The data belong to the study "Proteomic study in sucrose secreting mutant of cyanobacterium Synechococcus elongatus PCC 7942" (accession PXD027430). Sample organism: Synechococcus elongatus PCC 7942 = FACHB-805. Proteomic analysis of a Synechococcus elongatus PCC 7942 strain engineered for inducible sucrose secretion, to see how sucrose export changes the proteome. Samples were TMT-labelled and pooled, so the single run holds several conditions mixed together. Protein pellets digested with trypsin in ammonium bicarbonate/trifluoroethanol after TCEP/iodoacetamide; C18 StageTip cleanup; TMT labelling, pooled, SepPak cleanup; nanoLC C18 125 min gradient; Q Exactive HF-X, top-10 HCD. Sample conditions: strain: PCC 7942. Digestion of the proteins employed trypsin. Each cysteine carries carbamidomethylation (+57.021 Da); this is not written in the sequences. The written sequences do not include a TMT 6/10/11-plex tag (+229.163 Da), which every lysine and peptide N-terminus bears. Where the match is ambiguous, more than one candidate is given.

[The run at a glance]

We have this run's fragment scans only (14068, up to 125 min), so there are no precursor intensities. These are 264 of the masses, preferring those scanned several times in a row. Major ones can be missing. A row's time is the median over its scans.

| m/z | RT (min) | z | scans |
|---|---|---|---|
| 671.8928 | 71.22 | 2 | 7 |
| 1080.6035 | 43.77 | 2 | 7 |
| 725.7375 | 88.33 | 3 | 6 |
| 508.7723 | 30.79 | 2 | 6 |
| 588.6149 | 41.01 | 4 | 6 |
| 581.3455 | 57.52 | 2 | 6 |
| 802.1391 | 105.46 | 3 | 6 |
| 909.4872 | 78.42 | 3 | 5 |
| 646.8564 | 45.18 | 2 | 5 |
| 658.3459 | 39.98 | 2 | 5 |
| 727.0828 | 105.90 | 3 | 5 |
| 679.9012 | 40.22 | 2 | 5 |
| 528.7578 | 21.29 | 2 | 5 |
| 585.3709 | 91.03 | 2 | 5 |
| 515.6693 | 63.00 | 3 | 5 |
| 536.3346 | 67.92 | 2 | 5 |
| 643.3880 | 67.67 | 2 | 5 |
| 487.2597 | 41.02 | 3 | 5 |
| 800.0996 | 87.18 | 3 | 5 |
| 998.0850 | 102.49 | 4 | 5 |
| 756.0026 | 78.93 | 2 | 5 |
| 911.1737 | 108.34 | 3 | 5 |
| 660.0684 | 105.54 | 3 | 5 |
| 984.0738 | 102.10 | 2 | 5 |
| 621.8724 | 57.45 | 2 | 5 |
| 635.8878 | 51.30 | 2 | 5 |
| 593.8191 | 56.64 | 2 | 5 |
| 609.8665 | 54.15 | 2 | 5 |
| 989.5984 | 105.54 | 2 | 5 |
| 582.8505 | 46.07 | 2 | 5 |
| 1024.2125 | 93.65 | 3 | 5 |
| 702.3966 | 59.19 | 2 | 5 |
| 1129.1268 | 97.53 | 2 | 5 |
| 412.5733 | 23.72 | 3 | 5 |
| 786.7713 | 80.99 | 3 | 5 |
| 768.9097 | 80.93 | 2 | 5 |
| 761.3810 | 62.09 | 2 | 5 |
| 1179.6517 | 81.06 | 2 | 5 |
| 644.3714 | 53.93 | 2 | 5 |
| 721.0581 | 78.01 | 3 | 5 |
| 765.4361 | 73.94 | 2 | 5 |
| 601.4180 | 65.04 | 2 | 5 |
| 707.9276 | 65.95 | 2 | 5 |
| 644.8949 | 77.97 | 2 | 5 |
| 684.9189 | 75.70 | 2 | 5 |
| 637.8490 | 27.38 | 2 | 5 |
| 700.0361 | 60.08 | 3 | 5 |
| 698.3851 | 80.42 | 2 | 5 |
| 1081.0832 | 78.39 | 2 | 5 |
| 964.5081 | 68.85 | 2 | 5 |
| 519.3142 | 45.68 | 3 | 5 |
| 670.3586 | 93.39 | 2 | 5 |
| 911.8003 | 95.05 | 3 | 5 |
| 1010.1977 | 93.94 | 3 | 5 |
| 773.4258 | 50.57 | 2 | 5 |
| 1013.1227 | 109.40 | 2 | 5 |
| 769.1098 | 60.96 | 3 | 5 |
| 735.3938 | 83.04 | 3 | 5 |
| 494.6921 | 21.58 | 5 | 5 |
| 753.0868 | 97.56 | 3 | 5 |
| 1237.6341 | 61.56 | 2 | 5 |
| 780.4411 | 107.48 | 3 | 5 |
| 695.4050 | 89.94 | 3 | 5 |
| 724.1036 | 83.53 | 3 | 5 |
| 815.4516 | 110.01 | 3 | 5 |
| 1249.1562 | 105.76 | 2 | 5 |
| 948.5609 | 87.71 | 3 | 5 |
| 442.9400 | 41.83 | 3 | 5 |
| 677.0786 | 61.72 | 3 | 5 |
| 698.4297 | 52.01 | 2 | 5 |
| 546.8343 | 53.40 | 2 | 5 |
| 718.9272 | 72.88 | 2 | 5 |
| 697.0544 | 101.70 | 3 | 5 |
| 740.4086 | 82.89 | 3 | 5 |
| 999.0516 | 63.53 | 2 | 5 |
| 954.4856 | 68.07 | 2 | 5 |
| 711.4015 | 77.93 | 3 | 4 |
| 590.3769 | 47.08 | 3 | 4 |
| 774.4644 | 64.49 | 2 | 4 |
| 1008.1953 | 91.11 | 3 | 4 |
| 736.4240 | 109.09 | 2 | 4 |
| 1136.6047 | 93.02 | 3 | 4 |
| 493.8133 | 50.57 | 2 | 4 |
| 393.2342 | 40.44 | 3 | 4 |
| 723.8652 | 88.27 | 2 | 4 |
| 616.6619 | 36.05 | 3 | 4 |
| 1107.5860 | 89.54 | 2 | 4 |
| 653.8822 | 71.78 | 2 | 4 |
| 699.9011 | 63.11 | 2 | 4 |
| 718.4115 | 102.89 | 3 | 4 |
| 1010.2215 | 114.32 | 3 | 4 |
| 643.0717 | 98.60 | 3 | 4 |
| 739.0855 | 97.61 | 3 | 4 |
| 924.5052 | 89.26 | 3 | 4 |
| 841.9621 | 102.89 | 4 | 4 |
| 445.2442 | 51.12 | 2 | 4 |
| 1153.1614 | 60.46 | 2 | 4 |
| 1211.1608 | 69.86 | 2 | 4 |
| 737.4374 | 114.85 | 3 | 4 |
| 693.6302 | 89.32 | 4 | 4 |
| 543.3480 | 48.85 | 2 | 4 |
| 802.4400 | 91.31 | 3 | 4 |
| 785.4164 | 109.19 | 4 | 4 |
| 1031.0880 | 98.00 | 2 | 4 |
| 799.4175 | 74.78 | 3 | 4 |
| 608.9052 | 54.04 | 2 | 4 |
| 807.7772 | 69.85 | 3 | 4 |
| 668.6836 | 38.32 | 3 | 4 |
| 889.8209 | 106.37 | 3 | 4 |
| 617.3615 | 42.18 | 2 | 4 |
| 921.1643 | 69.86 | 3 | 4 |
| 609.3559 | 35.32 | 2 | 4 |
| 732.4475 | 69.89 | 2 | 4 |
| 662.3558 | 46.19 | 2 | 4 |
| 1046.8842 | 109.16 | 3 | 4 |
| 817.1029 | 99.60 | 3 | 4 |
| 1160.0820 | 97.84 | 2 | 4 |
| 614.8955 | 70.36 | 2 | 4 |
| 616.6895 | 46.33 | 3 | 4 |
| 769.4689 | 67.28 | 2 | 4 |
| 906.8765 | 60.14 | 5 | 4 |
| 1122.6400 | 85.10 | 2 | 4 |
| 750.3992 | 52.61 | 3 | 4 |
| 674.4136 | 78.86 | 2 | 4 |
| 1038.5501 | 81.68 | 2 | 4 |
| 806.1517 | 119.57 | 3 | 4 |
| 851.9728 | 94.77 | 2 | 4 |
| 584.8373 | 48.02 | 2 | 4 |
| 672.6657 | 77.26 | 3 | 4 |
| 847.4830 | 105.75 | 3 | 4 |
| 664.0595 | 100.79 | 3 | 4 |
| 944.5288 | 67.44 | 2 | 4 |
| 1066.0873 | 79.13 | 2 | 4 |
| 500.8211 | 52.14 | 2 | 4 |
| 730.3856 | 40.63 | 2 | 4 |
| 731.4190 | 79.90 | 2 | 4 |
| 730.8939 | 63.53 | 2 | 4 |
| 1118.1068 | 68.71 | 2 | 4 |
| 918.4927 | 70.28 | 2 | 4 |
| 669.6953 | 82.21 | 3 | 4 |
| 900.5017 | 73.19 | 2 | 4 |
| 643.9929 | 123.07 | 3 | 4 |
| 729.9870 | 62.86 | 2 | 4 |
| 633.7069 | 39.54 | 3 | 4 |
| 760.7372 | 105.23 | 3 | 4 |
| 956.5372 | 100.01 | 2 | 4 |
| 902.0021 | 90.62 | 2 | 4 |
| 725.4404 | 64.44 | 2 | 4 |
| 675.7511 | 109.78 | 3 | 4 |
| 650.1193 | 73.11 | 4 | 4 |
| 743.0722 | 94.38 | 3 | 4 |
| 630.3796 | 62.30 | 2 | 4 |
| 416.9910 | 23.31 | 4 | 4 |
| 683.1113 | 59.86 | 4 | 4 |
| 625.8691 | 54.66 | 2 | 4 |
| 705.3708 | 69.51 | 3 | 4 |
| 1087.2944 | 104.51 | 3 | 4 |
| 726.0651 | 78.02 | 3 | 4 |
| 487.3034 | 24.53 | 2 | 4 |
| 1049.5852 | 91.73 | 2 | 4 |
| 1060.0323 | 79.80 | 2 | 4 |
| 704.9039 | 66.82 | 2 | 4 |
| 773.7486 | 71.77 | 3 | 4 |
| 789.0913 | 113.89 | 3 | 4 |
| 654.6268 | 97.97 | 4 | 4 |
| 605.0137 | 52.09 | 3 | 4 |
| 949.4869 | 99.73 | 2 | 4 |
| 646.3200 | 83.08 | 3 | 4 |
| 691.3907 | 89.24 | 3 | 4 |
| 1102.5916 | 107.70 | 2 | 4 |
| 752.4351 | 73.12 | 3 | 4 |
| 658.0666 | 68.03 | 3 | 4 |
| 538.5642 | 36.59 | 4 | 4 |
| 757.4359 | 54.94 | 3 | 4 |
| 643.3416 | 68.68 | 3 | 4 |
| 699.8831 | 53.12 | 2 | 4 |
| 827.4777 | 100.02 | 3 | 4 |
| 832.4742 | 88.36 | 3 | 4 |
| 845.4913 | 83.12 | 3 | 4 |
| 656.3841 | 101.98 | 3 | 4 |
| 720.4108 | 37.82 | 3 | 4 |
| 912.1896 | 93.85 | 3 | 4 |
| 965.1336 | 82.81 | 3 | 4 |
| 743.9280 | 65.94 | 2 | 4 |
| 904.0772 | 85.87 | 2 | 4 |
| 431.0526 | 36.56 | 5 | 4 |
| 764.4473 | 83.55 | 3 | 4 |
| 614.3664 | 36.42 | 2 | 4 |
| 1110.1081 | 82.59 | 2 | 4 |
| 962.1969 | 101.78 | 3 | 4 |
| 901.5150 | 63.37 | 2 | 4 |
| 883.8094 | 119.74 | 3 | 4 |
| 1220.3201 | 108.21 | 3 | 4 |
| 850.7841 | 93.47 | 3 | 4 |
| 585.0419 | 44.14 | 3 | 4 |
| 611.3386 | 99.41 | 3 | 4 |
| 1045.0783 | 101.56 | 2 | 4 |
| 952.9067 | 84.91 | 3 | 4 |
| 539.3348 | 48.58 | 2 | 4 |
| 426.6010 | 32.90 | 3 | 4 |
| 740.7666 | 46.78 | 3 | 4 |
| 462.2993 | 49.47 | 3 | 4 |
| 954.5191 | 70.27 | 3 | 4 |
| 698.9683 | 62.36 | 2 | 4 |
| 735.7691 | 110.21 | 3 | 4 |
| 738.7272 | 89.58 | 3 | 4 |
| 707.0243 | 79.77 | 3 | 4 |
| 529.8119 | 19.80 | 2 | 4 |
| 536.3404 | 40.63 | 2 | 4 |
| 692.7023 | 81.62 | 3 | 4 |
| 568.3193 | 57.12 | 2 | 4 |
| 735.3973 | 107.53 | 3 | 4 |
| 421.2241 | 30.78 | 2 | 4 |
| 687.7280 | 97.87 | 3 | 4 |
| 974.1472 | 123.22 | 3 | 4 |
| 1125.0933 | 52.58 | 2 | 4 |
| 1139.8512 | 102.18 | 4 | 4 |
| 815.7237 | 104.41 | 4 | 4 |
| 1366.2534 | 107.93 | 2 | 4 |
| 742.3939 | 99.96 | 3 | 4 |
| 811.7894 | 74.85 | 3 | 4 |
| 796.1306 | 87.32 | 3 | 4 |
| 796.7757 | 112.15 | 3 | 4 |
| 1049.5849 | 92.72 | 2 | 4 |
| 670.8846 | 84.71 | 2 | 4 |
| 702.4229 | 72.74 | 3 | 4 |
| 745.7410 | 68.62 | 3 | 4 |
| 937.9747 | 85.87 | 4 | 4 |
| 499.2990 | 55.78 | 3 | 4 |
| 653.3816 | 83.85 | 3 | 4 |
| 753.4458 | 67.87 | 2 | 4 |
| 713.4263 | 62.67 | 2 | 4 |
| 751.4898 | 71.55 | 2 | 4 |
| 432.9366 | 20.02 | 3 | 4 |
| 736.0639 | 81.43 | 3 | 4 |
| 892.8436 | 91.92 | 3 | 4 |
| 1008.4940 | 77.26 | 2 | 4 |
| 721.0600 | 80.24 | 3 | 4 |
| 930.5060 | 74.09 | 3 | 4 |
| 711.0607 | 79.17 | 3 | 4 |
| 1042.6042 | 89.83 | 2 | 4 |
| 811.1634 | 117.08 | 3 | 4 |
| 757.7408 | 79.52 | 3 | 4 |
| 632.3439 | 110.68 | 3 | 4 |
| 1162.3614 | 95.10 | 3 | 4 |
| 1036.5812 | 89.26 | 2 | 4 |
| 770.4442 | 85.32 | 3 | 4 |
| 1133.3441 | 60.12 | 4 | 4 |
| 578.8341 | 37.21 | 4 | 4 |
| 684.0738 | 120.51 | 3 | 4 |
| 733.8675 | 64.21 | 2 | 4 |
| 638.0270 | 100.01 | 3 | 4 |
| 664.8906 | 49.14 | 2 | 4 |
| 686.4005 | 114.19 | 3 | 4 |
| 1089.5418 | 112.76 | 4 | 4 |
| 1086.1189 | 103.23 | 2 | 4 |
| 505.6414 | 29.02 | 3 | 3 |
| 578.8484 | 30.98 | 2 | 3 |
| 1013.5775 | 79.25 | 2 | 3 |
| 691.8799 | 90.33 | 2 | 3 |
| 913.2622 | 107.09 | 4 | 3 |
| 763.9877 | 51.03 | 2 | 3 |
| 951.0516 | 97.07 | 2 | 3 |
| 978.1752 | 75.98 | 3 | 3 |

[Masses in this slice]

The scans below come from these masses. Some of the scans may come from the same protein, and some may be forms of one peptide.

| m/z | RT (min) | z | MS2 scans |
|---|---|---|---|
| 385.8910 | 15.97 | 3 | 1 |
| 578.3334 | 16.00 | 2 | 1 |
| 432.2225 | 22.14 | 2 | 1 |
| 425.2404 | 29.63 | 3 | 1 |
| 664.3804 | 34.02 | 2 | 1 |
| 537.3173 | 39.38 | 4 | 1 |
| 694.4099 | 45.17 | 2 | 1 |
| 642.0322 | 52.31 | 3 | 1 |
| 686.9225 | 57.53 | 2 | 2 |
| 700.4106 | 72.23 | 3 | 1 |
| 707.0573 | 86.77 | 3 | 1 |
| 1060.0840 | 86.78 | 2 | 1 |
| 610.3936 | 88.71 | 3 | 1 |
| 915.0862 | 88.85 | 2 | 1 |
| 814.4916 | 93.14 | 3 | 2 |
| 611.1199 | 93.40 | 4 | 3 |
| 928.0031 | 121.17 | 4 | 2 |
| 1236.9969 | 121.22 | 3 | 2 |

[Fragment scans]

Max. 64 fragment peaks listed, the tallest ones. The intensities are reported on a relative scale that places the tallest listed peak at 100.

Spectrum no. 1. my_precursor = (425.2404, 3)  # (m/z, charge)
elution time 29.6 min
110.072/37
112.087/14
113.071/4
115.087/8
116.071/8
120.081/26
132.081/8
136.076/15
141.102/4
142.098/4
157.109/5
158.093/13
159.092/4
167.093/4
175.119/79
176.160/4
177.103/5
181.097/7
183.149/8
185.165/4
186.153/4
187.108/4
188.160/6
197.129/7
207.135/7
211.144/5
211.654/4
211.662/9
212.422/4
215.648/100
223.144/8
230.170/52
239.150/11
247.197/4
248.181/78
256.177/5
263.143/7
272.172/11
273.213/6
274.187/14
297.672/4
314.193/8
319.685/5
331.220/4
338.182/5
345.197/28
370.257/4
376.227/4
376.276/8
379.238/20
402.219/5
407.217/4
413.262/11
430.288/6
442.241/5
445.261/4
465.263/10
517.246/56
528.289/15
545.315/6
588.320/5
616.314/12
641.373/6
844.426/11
Marked peaks: [(112.087, "immonium R-NH3"), (157.109, "y1-H2O"), (158.093, "y1-NH3"), (175.119, "y1"), (230.170, "tag ion"), (256.177, "y2-H2O"), (274.187, "y2"), (430.288, "b2"), (545.315, "b3"), (844.426, "y7")]
First choice: LSDNNINVR
Match confidence: 0.95
Other possibilities: none

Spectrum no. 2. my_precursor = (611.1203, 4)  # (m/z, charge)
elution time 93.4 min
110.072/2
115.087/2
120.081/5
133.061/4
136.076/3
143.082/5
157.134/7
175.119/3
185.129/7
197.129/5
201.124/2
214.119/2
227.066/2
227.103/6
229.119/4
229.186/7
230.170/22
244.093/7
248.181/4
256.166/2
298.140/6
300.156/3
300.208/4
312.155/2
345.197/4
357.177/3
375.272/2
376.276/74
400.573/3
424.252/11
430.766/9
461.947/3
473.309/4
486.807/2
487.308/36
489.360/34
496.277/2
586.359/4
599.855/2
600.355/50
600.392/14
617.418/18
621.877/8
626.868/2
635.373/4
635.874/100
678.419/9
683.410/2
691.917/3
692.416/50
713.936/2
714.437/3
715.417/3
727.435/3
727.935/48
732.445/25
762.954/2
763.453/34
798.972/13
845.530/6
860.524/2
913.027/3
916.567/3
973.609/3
Marked peaks: [(115.087, "internal AA-CO"), (143.082, "internal AA"), (157.134, "internal AI-CO"), (185.129, "internal AI"), (201.124, "internal LD-CO"), (214.119, "internal AAA"), (227.103, "internal PE"), (229.119, "internal LD"), (230.170, "tag ion"), (244.093, "internal DQ"), (256.166, "internal AIA"), (298.140, "internal PEA"), (300.156, "internal ALD"), (345.197, "b1"), (357.177, "internal LDQ"), (376.276, "y1"), (430.766, "b4^2"), (487.308, "b5^2"), (489.360, "y2"), (600.355, "b7^2"), (600.392, "y3-NH3"), (617.418, "y3"), (626.868, "b8-H2O^2"), (635.874, "b8^2"), (683.410, "b9-H2O^2"), (692.416, "b9^2"), (714.437, "y4-H2O"), (715.417, "y4-NH3"), (727.935, "b10^2"), (732.445, "y4"), (763.453, "b11^2"), (798.972, "b12^2"), (845.530, "y5"), (860.524, "b4"), (913.027, "b14^2"), (916.567, "y6"), (973.609, "b5")]
First choice: DASKLPEAIAAALDQLK
Match confidence: 0.99
Other possibilities: none

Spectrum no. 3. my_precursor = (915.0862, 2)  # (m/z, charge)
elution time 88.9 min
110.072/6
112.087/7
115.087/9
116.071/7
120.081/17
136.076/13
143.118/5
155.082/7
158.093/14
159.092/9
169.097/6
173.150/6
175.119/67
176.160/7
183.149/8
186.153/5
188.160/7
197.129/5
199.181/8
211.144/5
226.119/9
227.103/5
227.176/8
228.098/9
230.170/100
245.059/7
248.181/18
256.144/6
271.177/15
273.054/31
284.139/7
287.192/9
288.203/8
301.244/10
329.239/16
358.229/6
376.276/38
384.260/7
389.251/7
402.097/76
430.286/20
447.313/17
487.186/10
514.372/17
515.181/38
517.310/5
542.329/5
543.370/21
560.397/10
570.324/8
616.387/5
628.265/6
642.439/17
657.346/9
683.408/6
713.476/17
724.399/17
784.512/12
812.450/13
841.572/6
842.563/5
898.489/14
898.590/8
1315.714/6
Marked peaks: [(120.081, "immonium F"), (226.119, "internal GPA"), (230.170, "tag ion"), (301.244, "a1"), (329.239, "b1"), (376.276, "y1"), (430.286, "b2"), (447.313, "y2"), (543.370, "b3"), (560.397, "y3"), (642.439, "b4"), (713.476, "b5"), (784.512, "b6"), (841.572, "y6"), (898.590, "y7")]
First choice: VTLVAAFGPAIIAK
Match confidence: 0.99
Other possibilities: none

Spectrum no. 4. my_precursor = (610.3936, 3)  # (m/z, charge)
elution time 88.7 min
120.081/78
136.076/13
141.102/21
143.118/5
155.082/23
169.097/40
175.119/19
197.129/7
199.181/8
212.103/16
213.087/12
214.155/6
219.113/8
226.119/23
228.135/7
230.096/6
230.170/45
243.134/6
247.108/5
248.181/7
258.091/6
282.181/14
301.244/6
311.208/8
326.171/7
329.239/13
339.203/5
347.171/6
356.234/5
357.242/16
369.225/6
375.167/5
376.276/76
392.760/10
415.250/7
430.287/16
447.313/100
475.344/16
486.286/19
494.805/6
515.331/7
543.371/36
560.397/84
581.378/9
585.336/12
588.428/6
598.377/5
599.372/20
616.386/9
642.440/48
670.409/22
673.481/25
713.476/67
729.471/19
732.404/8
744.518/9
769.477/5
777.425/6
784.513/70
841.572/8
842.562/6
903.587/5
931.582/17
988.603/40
Same neutral mass as scan 3, at another charge and at about the same time. Recurring here: that scan's b3, b4, b5, b6, y1, y2, y3 and y6.
Marked peaks: [(120.081, "immonium F"), (141.102, "internal PA-CO"), (155.082, "internal GP"), (169.097, "internal PA"), (219.113, "internal AF"), (226.119, "internal GPA"), (230.170, "tag ion"), (282.181, "internal PAI"), (301.244, "a1"), (329.239, "b1"), (339.203, "internal GPAI"), (347.171, "internal AAFG"), (376.276, "y1"), (430.287, "b2"), (447.313, "y2"), (543.371, "b3"), (560.397, "y3"), (642.440, "b4"), (673.481, "y4"), (713.476, "b5"), (744.518, "y5"), (784.513, "b6"), (841.572, "y6"), (903.587, "a7"), (931.582, "b7"), (988.603, "b8")]
First choice: VTLVAAFGPAIIAK
Match confidence: 0.99
Other possibilities: none

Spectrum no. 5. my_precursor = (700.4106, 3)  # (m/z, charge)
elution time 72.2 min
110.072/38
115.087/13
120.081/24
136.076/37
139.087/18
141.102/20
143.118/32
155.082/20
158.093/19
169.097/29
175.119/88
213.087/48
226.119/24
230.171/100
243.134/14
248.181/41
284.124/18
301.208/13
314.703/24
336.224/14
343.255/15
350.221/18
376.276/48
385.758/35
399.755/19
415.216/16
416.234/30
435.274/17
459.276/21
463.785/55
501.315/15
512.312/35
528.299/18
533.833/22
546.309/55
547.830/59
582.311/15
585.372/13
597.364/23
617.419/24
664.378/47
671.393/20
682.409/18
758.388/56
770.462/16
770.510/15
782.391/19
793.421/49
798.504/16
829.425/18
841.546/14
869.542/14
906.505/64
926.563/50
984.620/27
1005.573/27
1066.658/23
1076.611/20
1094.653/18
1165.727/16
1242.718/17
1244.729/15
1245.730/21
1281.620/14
Marked peaks: [(136.076, "immonium Y"), (141.102, "internal PA-CO"), (155.082, "internal GP"), (158.093, "y1-NH3"), (169.097, "internal PA"), (175.119, "y1"), (226.119, "internal AGP"), (230.171, "tag ion"), (243.134, "internal IE"), (314.703, "b3^2"), (350.221, "b4^2"), (399.755, "b5^2"), (435.274, "b6^2"), (463.785, "b7^2"), (501.315, "y4"), (512.312, "b8^2"), (547.830, "b9^2"), (597.364, "b10^2"), (664.378, "y5"), (682.409, "b4-NH3"), (770.510, "a5"), (793.421, "y6"), (798.504, "b5"), (841.546, "a6"), (869.542, "b6"), (906.505, "y7"), (926.563, "b7"), (1005.573, "y8"), (1066.658, "a9"), (1076.611, "y9"), (1094.653, "b9")]
First choice: RIEAVAGPAVLEYLNVR
Match confidence: 0.99
Other possibilities: none

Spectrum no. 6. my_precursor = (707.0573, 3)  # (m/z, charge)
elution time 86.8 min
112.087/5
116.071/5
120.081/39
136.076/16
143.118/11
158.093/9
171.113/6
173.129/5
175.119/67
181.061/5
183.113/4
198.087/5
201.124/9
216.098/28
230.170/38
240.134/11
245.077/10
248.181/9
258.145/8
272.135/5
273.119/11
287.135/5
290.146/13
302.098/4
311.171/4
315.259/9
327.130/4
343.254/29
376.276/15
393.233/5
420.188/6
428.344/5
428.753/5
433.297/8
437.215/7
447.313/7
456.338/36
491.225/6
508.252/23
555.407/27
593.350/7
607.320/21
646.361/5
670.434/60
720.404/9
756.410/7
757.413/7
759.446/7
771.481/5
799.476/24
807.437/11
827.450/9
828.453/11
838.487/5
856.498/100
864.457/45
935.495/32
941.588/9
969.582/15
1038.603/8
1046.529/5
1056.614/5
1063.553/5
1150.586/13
Marked peaks: [(112.087, "immonium R-NH3"), (120.081, "immonium F"), (143.118, "internal GI-CO"), (158.093, "y1-NH3"), (171.113, "internal GI"), (173.129, "internal IS-CO"), (175.119, "y1"), (183.113, "internal IS-H2O"), (198.087, "internal SQ-H2O"), (201.124, "internal IS"), (216.098, "internal SQ"), (230.170, "tag ion"), (240.134, "internal GIS-H2O"), (245.077, "internal DE"), (258.145, "internal GIS"), (272.135, "y2-H2O"), (273.119, "y2-NH3"), (287.135, "internal SQA"), (290.146, "y2"), (302.098, "internal DEG"), (315.259, "a1"), (343.254, "b1"), (420.188, "y3-NH3"), (428.344, "a2"), (437.215, "y3"), (456.338, "b2"), (491.225, "y4-NH3"), (508.252, "y4"), (555.407, "b3"), (607.320, "y5"), (670.434, "b4"), (720.404, "y6"), (771.481, "a5"), (799.476, "b5"), (807.437, "y7"), (838.487, "b6-H2O"), (856.498, "b6"), (864.457, "y8"), (935.495, "y9"), (941.588, "a7"), (969.582, "b7"), (1038.603, "b8-H2O"), (1046.529, "y10-NH3"), (1056.614, "b8"), (1063.553, "y10"), (1150.586, "y11")]
First choice: LIVDEGISQAGSLVAFDR
Match confidence: 0.99
Other possibilities: none

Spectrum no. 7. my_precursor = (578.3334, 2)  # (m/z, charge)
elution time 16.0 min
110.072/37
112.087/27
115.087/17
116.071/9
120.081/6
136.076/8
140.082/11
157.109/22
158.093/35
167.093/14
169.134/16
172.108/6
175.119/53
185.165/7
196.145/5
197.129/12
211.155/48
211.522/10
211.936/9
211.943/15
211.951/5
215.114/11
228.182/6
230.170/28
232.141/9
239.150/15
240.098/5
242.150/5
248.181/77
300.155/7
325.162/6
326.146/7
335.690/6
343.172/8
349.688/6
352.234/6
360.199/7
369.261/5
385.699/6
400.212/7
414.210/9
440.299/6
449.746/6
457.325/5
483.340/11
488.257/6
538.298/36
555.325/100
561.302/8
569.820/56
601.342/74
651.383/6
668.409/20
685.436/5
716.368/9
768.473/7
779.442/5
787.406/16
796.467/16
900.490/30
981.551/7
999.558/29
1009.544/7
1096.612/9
Marked peaks: no assignments
First choice: unassigned

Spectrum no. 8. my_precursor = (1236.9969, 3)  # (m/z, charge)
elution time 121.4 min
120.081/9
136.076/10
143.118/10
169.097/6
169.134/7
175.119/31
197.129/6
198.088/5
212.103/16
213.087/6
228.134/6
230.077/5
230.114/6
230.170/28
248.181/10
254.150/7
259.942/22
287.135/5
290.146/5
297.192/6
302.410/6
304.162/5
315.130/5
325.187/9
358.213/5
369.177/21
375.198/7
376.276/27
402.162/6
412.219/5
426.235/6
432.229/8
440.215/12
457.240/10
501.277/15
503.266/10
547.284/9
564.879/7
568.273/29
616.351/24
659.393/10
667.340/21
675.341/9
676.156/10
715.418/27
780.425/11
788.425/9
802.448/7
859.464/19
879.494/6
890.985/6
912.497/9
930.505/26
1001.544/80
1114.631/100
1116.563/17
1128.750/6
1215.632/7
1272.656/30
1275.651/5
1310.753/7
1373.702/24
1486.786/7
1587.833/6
Marked peaks: [(169.134, "internal PV-CO"), (175.119, "y1"), (197.129, "internal PV"), (212.103, "internal QT-H2O"), (228.134, "internal QV"), (230.114, "internal QT"), (230.170, "tag ion"), (254.150, "internal PVG"), (287.135, "y2-NH3"), (304.162, "y2"), (315.130, "internal DAQ"), (369.177, "internal PVGD"), (375.198, "y3"), (432.229, "b2"), (440.215, "internal PVGDA"), (457.240, "y9-NH3^2"), (501.277, "y10^2"), (503.266, "b3"), (547.284, "y5"), (568.273, "internal PVGDAQ"), (616.351, "b4"), (675.341, "y6"), (715.418, "b5"), (788.425, "y7"), (802.448, "b6"), (859.464, "y8"), (912.497, "b7-H2O"), (930.505, "b7"), (1001.544, "b8"), (1114.631, "b9"), (1116.563, "y11"), (1215.632, "y12"), (1272.656, "y13"), (1310.753, "b11"), (1373.702, "y14"), (1486.786, "y15"), (1587.833, "y16")]
First choice: SDALVSQAIPVGDAQVLVETLTGVDAAALQTAAER
Match confidence: 0.99
Other possibilities: none

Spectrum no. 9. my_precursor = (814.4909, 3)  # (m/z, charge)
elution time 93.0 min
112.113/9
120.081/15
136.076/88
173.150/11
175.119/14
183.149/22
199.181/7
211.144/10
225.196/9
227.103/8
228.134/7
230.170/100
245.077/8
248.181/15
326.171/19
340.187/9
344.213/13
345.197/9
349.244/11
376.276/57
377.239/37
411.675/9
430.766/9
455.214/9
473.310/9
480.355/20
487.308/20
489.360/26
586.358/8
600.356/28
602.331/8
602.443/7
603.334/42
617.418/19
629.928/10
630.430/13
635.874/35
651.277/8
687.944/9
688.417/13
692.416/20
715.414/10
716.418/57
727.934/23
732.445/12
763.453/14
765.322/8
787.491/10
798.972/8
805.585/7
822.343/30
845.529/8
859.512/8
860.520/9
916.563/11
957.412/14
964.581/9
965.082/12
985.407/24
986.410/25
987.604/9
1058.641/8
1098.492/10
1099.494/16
The same neutral mass as scan 2, at another charge and at about the same time. The peaks in common include that scan's b11^2, b12^2, y1, y2, y3, y4, y5 and y6.
Marked peaks: [(230.170, "tag ion"), (340.187, "internal LPE"), (345.197, "b1"), (376.276, "y1"), (430.766, "b4^2"), (487.308, "b5^2"), (489.360, "y2"), (600.356, "b7^2"), (617.418, "y3"), (635.874, "b8^2"), (692.416, "b9^2"), (715.414, "y4-NH3"), (727.934, "b10^2"), (732.445, "y4"), (763.453, "b11^2"), (798.972, "b12^2"), (845.529, "y5"), (860.520, "b4"), (916.563, "y6"), (987.604, "y7"), (1058.641, "y8")]
First choice: DASKLPEAIAAALDQLK
Match confidence: 0.99
Other possibilities: none

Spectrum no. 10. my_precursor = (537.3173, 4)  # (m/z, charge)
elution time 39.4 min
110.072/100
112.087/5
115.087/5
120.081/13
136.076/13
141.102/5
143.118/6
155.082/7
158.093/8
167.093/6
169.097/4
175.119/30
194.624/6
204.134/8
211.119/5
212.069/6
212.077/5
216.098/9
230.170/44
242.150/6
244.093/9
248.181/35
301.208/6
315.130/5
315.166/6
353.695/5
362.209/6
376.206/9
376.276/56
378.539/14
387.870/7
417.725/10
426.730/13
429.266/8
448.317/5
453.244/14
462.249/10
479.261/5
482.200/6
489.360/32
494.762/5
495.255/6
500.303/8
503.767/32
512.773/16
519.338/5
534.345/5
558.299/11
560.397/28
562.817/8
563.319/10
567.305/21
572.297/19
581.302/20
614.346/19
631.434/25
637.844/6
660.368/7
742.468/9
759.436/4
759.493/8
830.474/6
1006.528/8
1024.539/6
Marked peaks: [(110.072, "immonium H"), (230.170, "tag ion"), (242.150, "internal LQ"), (301.208, "b1"), (376.206, "b5^2"), (376.276, "y1"), (387.870, "b9^3"), (417.725, "b6-H2O^2"), (426.730, "b6^2"), (429.266, "b2"), (453.244, "b7-H2O^2"), (462.249, "b7^2"), (489.360, "y2"), (500.303, "b3"), (503.767, "b8-H2O^2"), (512.773, "b8^2"), (560.397, "y3"), (572.297, "b9-H2O^2"), (581.302, "b9^2"), (614.346, "b4"), (631.434, "y4"), (637.844, "b10^2"), (742.468, "y5-NH3"), (759.493, "y5"), (1006.528, "b8-H2O"), (1024.539, "b8")]
First choice: AQANHTATHLLQAALK
Match confidence: 0.99
Other possibilities: none

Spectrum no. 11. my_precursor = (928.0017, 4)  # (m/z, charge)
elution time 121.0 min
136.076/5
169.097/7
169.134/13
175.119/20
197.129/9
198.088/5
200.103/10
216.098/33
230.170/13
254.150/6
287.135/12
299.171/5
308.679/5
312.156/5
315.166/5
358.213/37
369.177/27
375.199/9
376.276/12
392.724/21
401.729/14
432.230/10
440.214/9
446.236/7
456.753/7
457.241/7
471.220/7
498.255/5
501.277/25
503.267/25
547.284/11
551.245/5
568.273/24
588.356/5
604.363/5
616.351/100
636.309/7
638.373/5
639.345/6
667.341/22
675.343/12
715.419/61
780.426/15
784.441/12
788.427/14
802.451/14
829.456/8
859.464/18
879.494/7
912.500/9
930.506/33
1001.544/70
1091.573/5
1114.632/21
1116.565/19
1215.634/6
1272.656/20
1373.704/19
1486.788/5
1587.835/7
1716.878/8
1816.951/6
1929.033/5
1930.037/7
The same neutral mass as scan 8, at another charge and at about the same time. Recurring here: scan 8's y8, y10^2, y11, y12, y13, y14, y15 and y16.
Marked peaks: [(169.134, "internal PV-CO"), (175.119, "y1"), (197.129, "internal PV"), (198.088, "internal SQ-H2O"), (200.103, "internal QA"), (216.098, "internal SQ"), (230.170, "tag ion"), (254.150, "internal PVG"), (287.135, "y2-NH3"), (299.171, "internal AQV"), (315.166, "internal VSQ"), (369.177, "internal PVGD"), (375.199, "y3"), (432.230, "b2"), (440.214, "internal PVGDA"), (446.236, "y4"), (456.753, "y9-H2O^2"), (457.241, "y9-NH3^2"), (501.277, "y10^2"), (503.267, "b3"), (547.284, "y5"), (568.273, "internal PVGDAQ"), (588.356, "a4"), (616.351, "b4"), (675.343, "y6"), (715.419, "b5"), (784.441, "b6-H2O"), (788.427, "y7"), (802.451, "b6"), (859.464, "y8"), (912.500, "b7-H2O"), (930.506, "b7"), (1001.544, "b8"), (1114.632, "b9"), (1116.565, "y11"), (1215.634, "y12"), (1272.656, "y13"), (1373.704, "y14"), (1486.788, "y15"), (1587.835, "y16"), (1716.878, "y17"), (1929.033, "y19"), (1930.037, "y19+i")]
First choice: SDALVSQAIPVGDAQVLVETLTGVDAAALQTAAER
Match confidence: 0.99
Other possibilities: none

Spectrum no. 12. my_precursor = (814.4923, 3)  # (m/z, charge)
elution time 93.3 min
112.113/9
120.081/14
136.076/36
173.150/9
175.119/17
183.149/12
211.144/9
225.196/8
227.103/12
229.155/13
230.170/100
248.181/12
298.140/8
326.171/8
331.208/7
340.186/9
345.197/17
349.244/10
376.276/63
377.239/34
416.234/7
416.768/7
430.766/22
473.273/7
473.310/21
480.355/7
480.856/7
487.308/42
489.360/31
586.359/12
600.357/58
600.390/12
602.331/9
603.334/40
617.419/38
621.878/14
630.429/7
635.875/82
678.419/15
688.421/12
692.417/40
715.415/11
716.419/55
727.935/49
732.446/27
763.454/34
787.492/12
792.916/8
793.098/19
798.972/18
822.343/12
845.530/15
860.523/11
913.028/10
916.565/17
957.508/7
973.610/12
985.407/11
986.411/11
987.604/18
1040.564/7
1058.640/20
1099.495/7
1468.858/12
Same neutral mass as scan 2, in a different charge state and at about the same time. Recurring here: that scan's b12^2, b14^2, y1, y2, y3, y4, y5 and y6.
Marked peaks: [(183.149, "internal LP-CO"), (211.144, "internal LP"), (227.103, "internal PE"), (230.170, "tag ion"), (298.140, "internal PEA"), (340.186, "internal LPE"), (345.197, "b1"), (376.276, "y1"), (416.234, "b2"), (430.766, "b4^2"), (487.308, "b5^2"), (489.360, "y2"), (600.357, "b7^2"), (600.390, "y3-NH3"), (617.419, "y3"), (635.875, "b8^2"), (692.417, "b9^2"), (715.415, "y4-NH3"), (727.935, "b10^2"), (732.446, "y4"), (763.454, "b11^2"), (798.972, "b12^2"), (845.530, "y5"), (860.523, "b4"), (913.028, "b14^2"), (916.565, "y6"), (973.610, "b5"), (987.604, "y7"), (1058.640, "y8"), (1468.858, "y12")]
First choice: DASKLPEAIAAALDQLK
Match confidence: 0.99
Other possibilities: none

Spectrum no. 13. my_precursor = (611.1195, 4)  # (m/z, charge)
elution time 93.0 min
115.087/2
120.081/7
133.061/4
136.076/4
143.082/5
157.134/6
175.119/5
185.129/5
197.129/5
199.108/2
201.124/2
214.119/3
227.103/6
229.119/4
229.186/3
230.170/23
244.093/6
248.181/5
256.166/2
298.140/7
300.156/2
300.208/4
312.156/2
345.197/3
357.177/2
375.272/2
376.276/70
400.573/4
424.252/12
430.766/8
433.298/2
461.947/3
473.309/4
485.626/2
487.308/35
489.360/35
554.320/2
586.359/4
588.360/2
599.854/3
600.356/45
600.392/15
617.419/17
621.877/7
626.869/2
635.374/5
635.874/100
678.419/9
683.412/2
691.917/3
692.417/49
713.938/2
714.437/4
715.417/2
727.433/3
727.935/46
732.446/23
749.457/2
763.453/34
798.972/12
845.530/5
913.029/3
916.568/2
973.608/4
The same neutral mass as scan 9, in a different charge state and at about the same time. The peaks in common include scan 9's b11^2, b12^2, y1, y2, y3, y4, y5 and y6.
Marked peaks: [(115.087, "internal AA-CO"), (143.082, "internal AA"), (157.134, "internal AI-CO"), (185.129, "internal AI"), (199.108, "internal PE-CO"), (201.124, "internal LD-CO"), (214.119, "internal AAA"), (227.103, "internal PE"), (229.119, "internal LD"), (230.170, "tag ion"), (244.093, "internal DQ"), (256.166, "internal AIA"), (298.140, "internal PEA"), (300.156, "internal ALD"), (345.197, "b1"), (357.177, "internal LDQ"), (376.276, "y1"), (430.766, "b4^2"), (487.308, "b5^2"), (489.360, "y2"), (600.356, "b7^2"), (600.392, "y3-NH3"), (617.419, "y3"), (626.869, "b8-H2O^2"), (635.874, "b8^2"), (683.412, "b9-H2O^2"), (692.417, "b9^2"), (714.437, "y4-H2O"), (715.417, "y4-NH3"), (727.935, "b10^2"), (732.446, "y4"), (763.453, "b11^2"), (798.972, "b12^2"), (845.530, "y5"), (913.029, "b14^2"), (916.568, "y6"), (973.608, "b5")]
First choice: DASKLPEAIAAALDQLK
Match confidence: 0.99
Other possibilities: none

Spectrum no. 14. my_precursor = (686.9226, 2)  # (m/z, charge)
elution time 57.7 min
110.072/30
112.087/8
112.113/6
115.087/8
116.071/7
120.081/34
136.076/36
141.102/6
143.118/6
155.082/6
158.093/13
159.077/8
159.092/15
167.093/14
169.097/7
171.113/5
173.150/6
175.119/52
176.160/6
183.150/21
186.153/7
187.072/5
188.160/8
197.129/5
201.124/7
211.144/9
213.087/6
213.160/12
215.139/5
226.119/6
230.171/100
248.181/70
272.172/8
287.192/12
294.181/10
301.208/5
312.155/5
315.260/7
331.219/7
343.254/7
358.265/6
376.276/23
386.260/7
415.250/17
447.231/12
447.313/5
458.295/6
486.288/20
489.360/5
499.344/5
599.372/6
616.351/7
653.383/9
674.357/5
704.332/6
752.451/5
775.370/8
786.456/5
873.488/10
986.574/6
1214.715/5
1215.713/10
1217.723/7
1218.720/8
Marked peaks: [(112.087, "immonium R-NH3"), (158.093, "y1-NH3"), (175.119, "y1"), (230.171, "tag ion"), (287.192, "b1"), (358.265, "a2"), (386.260, "b2"), (499.344, "b3"), (786.456, "b6"), (873.488, "b7"), (986.574, "b8")]
First choice: GVLTGESLIVR
Match confidence: 0.90
Other possibilities: none

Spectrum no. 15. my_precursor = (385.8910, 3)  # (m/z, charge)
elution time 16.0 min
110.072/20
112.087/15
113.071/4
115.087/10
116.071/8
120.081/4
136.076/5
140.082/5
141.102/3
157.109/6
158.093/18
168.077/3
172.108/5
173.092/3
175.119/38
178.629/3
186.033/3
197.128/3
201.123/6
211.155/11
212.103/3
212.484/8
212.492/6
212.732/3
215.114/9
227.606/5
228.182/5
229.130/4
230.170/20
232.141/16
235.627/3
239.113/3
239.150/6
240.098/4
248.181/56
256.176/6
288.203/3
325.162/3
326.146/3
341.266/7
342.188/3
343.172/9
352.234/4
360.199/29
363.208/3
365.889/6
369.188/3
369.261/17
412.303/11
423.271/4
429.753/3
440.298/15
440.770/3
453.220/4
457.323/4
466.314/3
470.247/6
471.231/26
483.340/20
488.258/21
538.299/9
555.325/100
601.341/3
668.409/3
Marked peaks: [(112.087, "immonium R-NH3"), (157.109, "y1-H2O"), (158.093, "y1-NH3"), (175.119, "y1"), (230.170, "tag ion"), (555.325, "b3"), (601.341, "y5")]
First choice: DLPSPIER
Match confidence: 0.50
Other possibilities: none

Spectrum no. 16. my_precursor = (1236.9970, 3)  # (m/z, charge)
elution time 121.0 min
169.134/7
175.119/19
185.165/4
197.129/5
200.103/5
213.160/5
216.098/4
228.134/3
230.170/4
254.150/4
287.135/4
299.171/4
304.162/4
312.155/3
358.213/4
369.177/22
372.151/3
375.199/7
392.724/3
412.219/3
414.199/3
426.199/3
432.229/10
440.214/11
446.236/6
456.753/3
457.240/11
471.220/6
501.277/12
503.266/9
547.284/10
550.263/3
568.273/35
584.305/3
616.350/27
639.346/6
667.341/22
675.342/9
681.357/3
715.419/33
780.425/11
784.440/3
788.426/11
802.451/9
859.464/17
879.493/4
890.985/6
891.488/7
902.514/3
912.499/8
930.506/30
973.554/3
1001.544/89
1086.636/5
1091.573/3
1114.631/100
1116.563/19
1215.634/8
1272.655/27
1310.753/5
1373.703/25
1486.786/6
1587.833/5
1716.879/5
The same precursor as scan 8 and at about the same time. The peaks in common include scan 8's y8, y10^2, y11, y12, y13, y14, y15 and y16.
Marked peaks: [(169.134, "internal PV-CO"), (175.119, "y1"), (185.165, "internal LV-CO"), (197.129, "internal PV"), (200.103, "internal QA"), (213.160, "internal LV"), (216.098, "internal SQ"), (228.134, "internal QV"), (230.170, "tag ion"), (254.150, "internal PVG"), (287.135, "y2-NH3"), (299.171, "internal AQV"), (304.162, "y2"), (369.177, "internal PVGD"), (372.151, "internal GDAQ"), (375.199, "y3"), (414.199, "internal DAQV"), (432.229, "b2"), (440.214, "internal PVGDA"), (446.236, "y4"), (456.753, "y9-H2O^2"), (457.240, "y9-NH3^2"), (501.277, "y10^2"), (503.266, "b3"), (547.284, "y5"), (568.273, "internal PVGDAQ"), (616.350, "b4"), (675.342, "y6"), (715.419, "b5"), (784.440, "b6-H2O"), (788.426, "y7"), (802.451, "b6"), (859.464, "y8"), (902.514, "a7"), (912.499, "b7-H2O"), (930.506, "b7"), (973.554, "a8"), (1001.544, "b8"), (1086.636, "a9"), (1114.631, "b9"), (1116.563, "y11"), (1215.634, "y12"), (1272.655, "y13"), (1310.753, "b11"), (1373.703, "y14"), (1486.786, "y15"), (1587.833, "y16"), (1716.879, "y17")]
First choice: SDALVSQAIPVGDAQVLVETLTGVDAAALQTAAER
Match confidence: 0.99
Other possibilities: none

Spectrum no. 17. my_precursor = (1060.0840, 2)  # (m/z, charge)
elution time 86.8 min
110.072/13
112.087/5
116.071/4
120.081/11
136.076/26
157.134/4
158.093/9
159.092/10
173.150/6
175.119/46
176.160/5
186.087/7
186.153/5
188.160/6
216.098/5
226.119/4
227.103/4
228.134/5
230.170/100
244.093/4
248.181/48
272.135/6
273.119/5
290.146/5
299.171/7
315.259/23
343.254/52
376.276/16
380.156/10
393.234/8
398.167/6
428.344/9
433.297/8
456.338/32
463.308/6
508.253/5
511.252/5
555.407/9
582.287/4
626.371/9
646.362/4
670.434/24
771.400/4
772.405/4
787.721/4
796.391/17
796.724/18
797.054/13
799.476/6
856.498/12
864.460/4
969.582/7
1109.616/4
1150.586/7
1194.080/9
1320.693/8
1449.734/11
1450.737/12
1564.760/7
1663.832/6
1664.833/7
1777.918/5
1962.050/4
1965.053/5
Same neutral mass as scan 6, at another charge and at about the same time. Recurring here: scan 6's b5, b6, b7, y1, y2, y4, y8 and y11.
Marked peaks: [(112.087, "immonium R-NH3"), (120.081, "immonium F"), (158.093, "y1-NH3"), (175.119, "y1"), (216.098, "internal SQ"), (230.170, "tag ion"), (272.135, "y2-H2O"), (273.119, "y2-NH3"), (290.146, "y2"), (315.259, "a1"), (343.254, "b1"), (428.344, "a2"), (456.338, "b2"), (508.253, "y4"), (555.407, "b3"), (670.434, "b4"), (799.476, "b5"), (856.498, "b6"), (864.460, "y8"), (969.582, "b7"), (1150.586, "y11"), (1320.693, "y13"), (1449.734, "y14"), (1450.737, "y14+i"), (1564.760, "y15"), (1663.832, "y16"), (1664.833, "y16+i")]
First choice: LIVDEGISQAGSLVAFDR
Match confidence: 0.99
Other possibilities: none

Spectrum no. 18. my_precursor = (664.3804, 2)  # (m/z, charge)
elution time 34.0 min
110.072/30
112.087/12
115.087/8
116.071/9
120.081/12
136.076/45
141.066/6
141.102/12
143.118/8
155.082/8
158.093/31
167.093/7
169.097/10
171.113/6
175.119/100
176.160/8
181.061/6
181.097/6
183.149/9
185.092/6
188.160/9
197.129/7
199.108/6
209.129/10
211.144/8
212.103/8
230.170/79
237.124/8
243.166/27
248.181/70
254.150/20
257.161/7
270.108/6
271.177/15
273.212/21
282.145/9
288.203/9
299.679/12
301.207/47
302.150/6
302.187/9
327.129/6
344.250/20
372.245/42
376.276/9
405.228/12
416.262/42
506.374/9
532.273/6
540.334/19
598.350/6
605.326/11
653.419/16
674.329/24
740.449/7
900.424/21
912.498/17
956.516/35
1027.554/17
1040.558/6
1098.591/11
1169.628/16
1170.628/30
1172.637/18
Marked peaks: [(112.087, "immonium R-NH3"), (158.093, "y1-NH3"), (175.119, "y1"), (230.170, "tag ion"), (271.177, "y2-NH3"), (273.212, "a1"), (288.203, "y2"), (301.207, "b1"), (344.250, "a2"), (372.245, "b2"), (416.262, "y3"), (540.334, "b4"), (653.419, "b5"), (740.449, "b6"), (912.498, "b8"), (956.516, "y9"), (1027.554, "y10"), (1040.558, "b9")]
First choice: AAPALSGDQIR
Match confidence: 0.99
Other possibilities: none

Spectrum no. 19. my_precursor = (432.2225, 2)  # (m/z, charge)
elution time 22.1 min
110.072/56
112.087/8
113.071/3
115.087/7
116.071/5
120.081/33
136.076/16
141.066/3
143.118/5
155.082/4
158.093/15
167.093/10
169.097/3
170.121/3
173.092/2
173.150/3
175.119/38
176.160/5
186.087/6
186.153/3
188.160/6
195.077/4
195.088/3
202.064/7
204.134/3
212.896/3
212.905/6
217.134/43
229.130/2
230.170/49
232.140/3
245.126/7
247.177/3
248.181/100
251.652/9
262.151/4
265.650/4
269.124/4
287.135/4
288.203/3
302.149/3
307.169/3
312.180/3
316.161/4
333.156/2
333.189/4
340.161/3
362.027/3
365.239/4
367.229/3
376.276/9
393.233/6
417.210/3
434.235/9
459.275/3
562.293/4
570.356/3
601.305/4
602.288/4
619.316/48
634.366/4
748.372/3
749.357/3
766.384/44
Marked peaks: no assignments
First choice: none found

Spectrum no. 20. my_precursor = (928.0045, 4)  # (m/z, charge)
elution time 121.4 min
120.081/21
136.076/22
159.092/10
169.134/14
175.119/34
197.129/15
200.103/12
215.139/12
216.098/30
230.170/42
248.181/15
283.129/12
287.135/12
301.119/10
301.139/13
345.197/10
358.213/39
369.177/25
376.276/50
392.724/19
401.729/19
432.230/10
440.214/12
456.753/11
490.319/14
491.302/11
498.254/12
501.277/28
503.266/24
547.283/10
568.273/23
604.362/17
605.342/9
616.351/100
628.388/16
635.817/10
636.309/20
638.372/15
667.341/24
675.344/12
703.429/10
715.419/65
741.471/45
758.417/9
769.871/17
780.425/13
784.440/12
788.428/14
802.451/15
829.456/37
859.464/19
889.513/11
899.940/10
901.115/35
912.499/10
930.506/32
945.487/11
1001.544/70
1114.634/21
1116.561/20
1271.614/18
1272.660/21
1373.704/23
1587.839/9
Same precursor as scan 11 and at about the same time. Recurring here: scan 11's y6, y7, y8, y10^2, y11, y13, y14 and y16.
Marked peaks: [(169.134, "internal PV-CO"), (175.119, "y1"), (197.129, "internal PV"), (200.103, "internal QA"), (215.139, "internal TL"), (216.098, "internal SQ"), (230.170, "tag ion"), (287.135, "y2-NH3"), (369.177, "internal PVGD"), (432.230, "b2"), (440.214, "internal PVGDA"), (456.753, "y9-H2O^2"), (501.277, "y10^2"), (503.266, "b3"), (547.283, "y5"), (568.273, "internal PVGDAQ"), (616.351, "b4"), (675.344, "y6"), (715.419, "b5"), (784.440, "b6-H2O"), (788.428, "y7"), (802.451, "b6"), (859.464, "y8"), (912.499, "b7-H2O"), (930.506, "b7"), (1001.544, "b8"), (1114.634, "b9"), (1116.561, "y11"), (1272.660, "y13"), (1373.704, "y14"), (1587.839, "y16")]
First choice: SDALVSQAIPVGDAQVLVETLTGVDAAALQTAAER
Match confidence: 0.98
Other possibilities: none

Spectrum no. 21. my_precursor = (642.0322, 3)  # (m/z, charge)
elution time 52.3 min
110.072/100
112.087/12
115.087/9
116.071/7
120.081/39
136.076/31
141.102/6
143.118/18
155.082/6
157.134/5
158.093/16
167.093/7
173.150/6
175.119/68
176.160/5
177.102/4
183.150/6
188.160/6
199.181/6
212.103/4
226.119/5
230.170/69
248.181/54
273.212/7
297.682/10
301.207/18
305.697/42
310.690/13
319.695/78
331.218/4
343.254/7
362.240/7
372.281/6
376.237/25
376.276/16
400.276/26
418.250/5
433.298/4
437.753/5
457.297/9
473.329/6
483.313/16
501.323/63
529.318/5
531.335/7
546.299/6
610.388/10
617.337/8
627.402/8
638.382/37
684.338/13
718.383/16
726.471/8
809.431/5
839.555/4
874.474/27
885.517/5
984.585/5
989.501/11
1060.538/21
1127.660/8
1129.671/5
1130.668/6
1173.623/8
Marked peaks: [(110.072, "immonium H"), (112.087, "immonium R-NH3"), (158.093, "y1-NH3"), (175.119, "y1"), (230.170, "tag ion"), (273.212, "a1"), (301.207, "b1"), (310.690, "b4-H2O^2"), (319.695, "b4^2"), (372.281, "a2"), (376.237, "b5^2"), (400.276, "b2"), (473.329, "a3"), (483.313, "b3-H2O"), (501.323, "b3"), (546.299, "y5"), (610.388, "a4"), (617.337, "y6"), (638.382, "b4"), (718.383, "y7"), (874.474, "y9"), (989.501, "y10"), (1060.538, "y11"), (1173.623, "y12")]
First choice: AVTHLIADGVTASNLGR
Match confidence: 0.99
Other possibilities: none
Probable second peptide in the scan: AVVGAVLVGDR, charge 2, m/z 642.90; its peaks: b5 627.402, b6 726.471, b7 839.555, y9 885.517, y10 984.585

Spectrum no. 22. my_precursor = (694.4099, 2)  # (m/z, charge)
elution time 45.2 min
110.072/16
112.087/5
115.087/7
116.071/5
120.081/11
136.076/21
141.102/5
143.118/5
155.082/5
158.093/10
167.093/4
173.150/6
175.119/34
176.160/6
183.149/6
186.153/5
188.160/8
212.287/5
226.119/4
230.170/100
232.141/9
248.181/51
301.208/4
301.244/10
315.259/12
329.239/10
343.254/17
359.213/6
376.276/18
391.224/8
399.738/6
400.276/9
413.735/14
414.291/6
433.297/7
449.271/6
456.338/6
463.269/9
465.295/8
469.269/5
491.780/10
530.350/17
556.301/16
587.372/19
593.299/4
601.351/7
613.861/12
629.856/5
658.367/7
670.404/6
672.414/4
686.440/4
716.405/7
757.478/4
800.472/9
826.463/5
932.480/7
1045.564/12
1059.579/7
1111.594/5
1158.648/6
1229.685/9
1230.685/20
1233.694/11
Marked peaks: [(112.087, "immonium R-NH3"), (158.093, "y1-NH3"), (175.119, "y1"), (230.170, "tag ion"), (315.259, "a1"), (343.254, "b1"), (456.338, "b2"), (672.414, "b4"), (716.405, "y8"), (800.472, "b6"), (932.480, "y10"), (1045.564, "y11")]
First choice: IISEAGVASGVR
Match confidence: 0.75
Other possibilities: none

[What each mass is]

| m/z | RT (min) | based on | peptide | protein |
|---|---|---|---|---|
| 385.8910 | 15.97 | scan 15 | DLPSPIER (uncertain) | - |
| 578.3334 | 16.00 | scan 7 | unassigned | - |
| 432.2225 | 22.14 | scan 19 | unassigned | - |
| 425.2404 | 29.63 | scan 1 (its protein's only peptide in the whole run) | LSDNNINVR | Metal dependent phosphohydrolase (Q31NG2) (rests on one peptide) |
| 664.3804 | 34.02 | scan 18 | AAPALSGDQIR | alaS |
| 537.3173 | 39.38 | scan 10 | AQANHTATHLLQAALK | alaS |
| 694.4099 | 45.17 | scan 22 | IISEAGVASGVR (uncertain) | alaS, if the peptide is right |
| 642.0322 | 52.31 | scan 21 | AVTHLIADGVTASNLGR | alaS |
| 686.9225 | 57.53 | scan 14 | GVLTGESLIVR | alaS |
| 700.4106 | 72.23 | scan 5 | RIEAVAGPAVLEYLNVR | alaS |
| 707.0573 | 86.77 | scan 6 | LIVDEGISQAGSLVAFDR | alaS |
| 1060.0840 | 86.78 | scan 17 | LIVDEGISQAGSLVAFDR | alaS |
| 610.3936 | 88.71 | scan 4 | VTLVAAFGPAIIAK | alaS |
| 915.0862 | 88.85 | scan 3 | VTLVAAFGPAIIAK | alaS |
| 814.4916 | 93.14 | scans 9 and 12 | DASKLPEAIAAALDQLK | alaS |
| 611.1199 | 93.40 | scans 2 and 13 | DASKLPEAIAAALDQLK | alaS |
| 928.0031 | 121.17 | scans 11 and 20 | SDALVSQAIPVGDAQVLVETLTGVDAAALQTAAER | alaS |
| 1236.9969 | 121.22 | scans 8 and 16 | SDALVSQAIPVGDAQVLVETLTGVDAAALQTAAER | alaS |

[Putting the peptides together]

- Scans 2, 3, 4, 5, 6, 8, 9, 10, 11, 12, 13, 14, 16, 17, 18, 20 and 21: 9 peptides of Alanine--tRNA ligase (alaS, Q31PW3). These scans cover residues 2-12, 282-298, 506-516, 556-589, 690-706, 754-788, 810-823 and 855-871 of its 876 residues. Scan 22 may belong here too.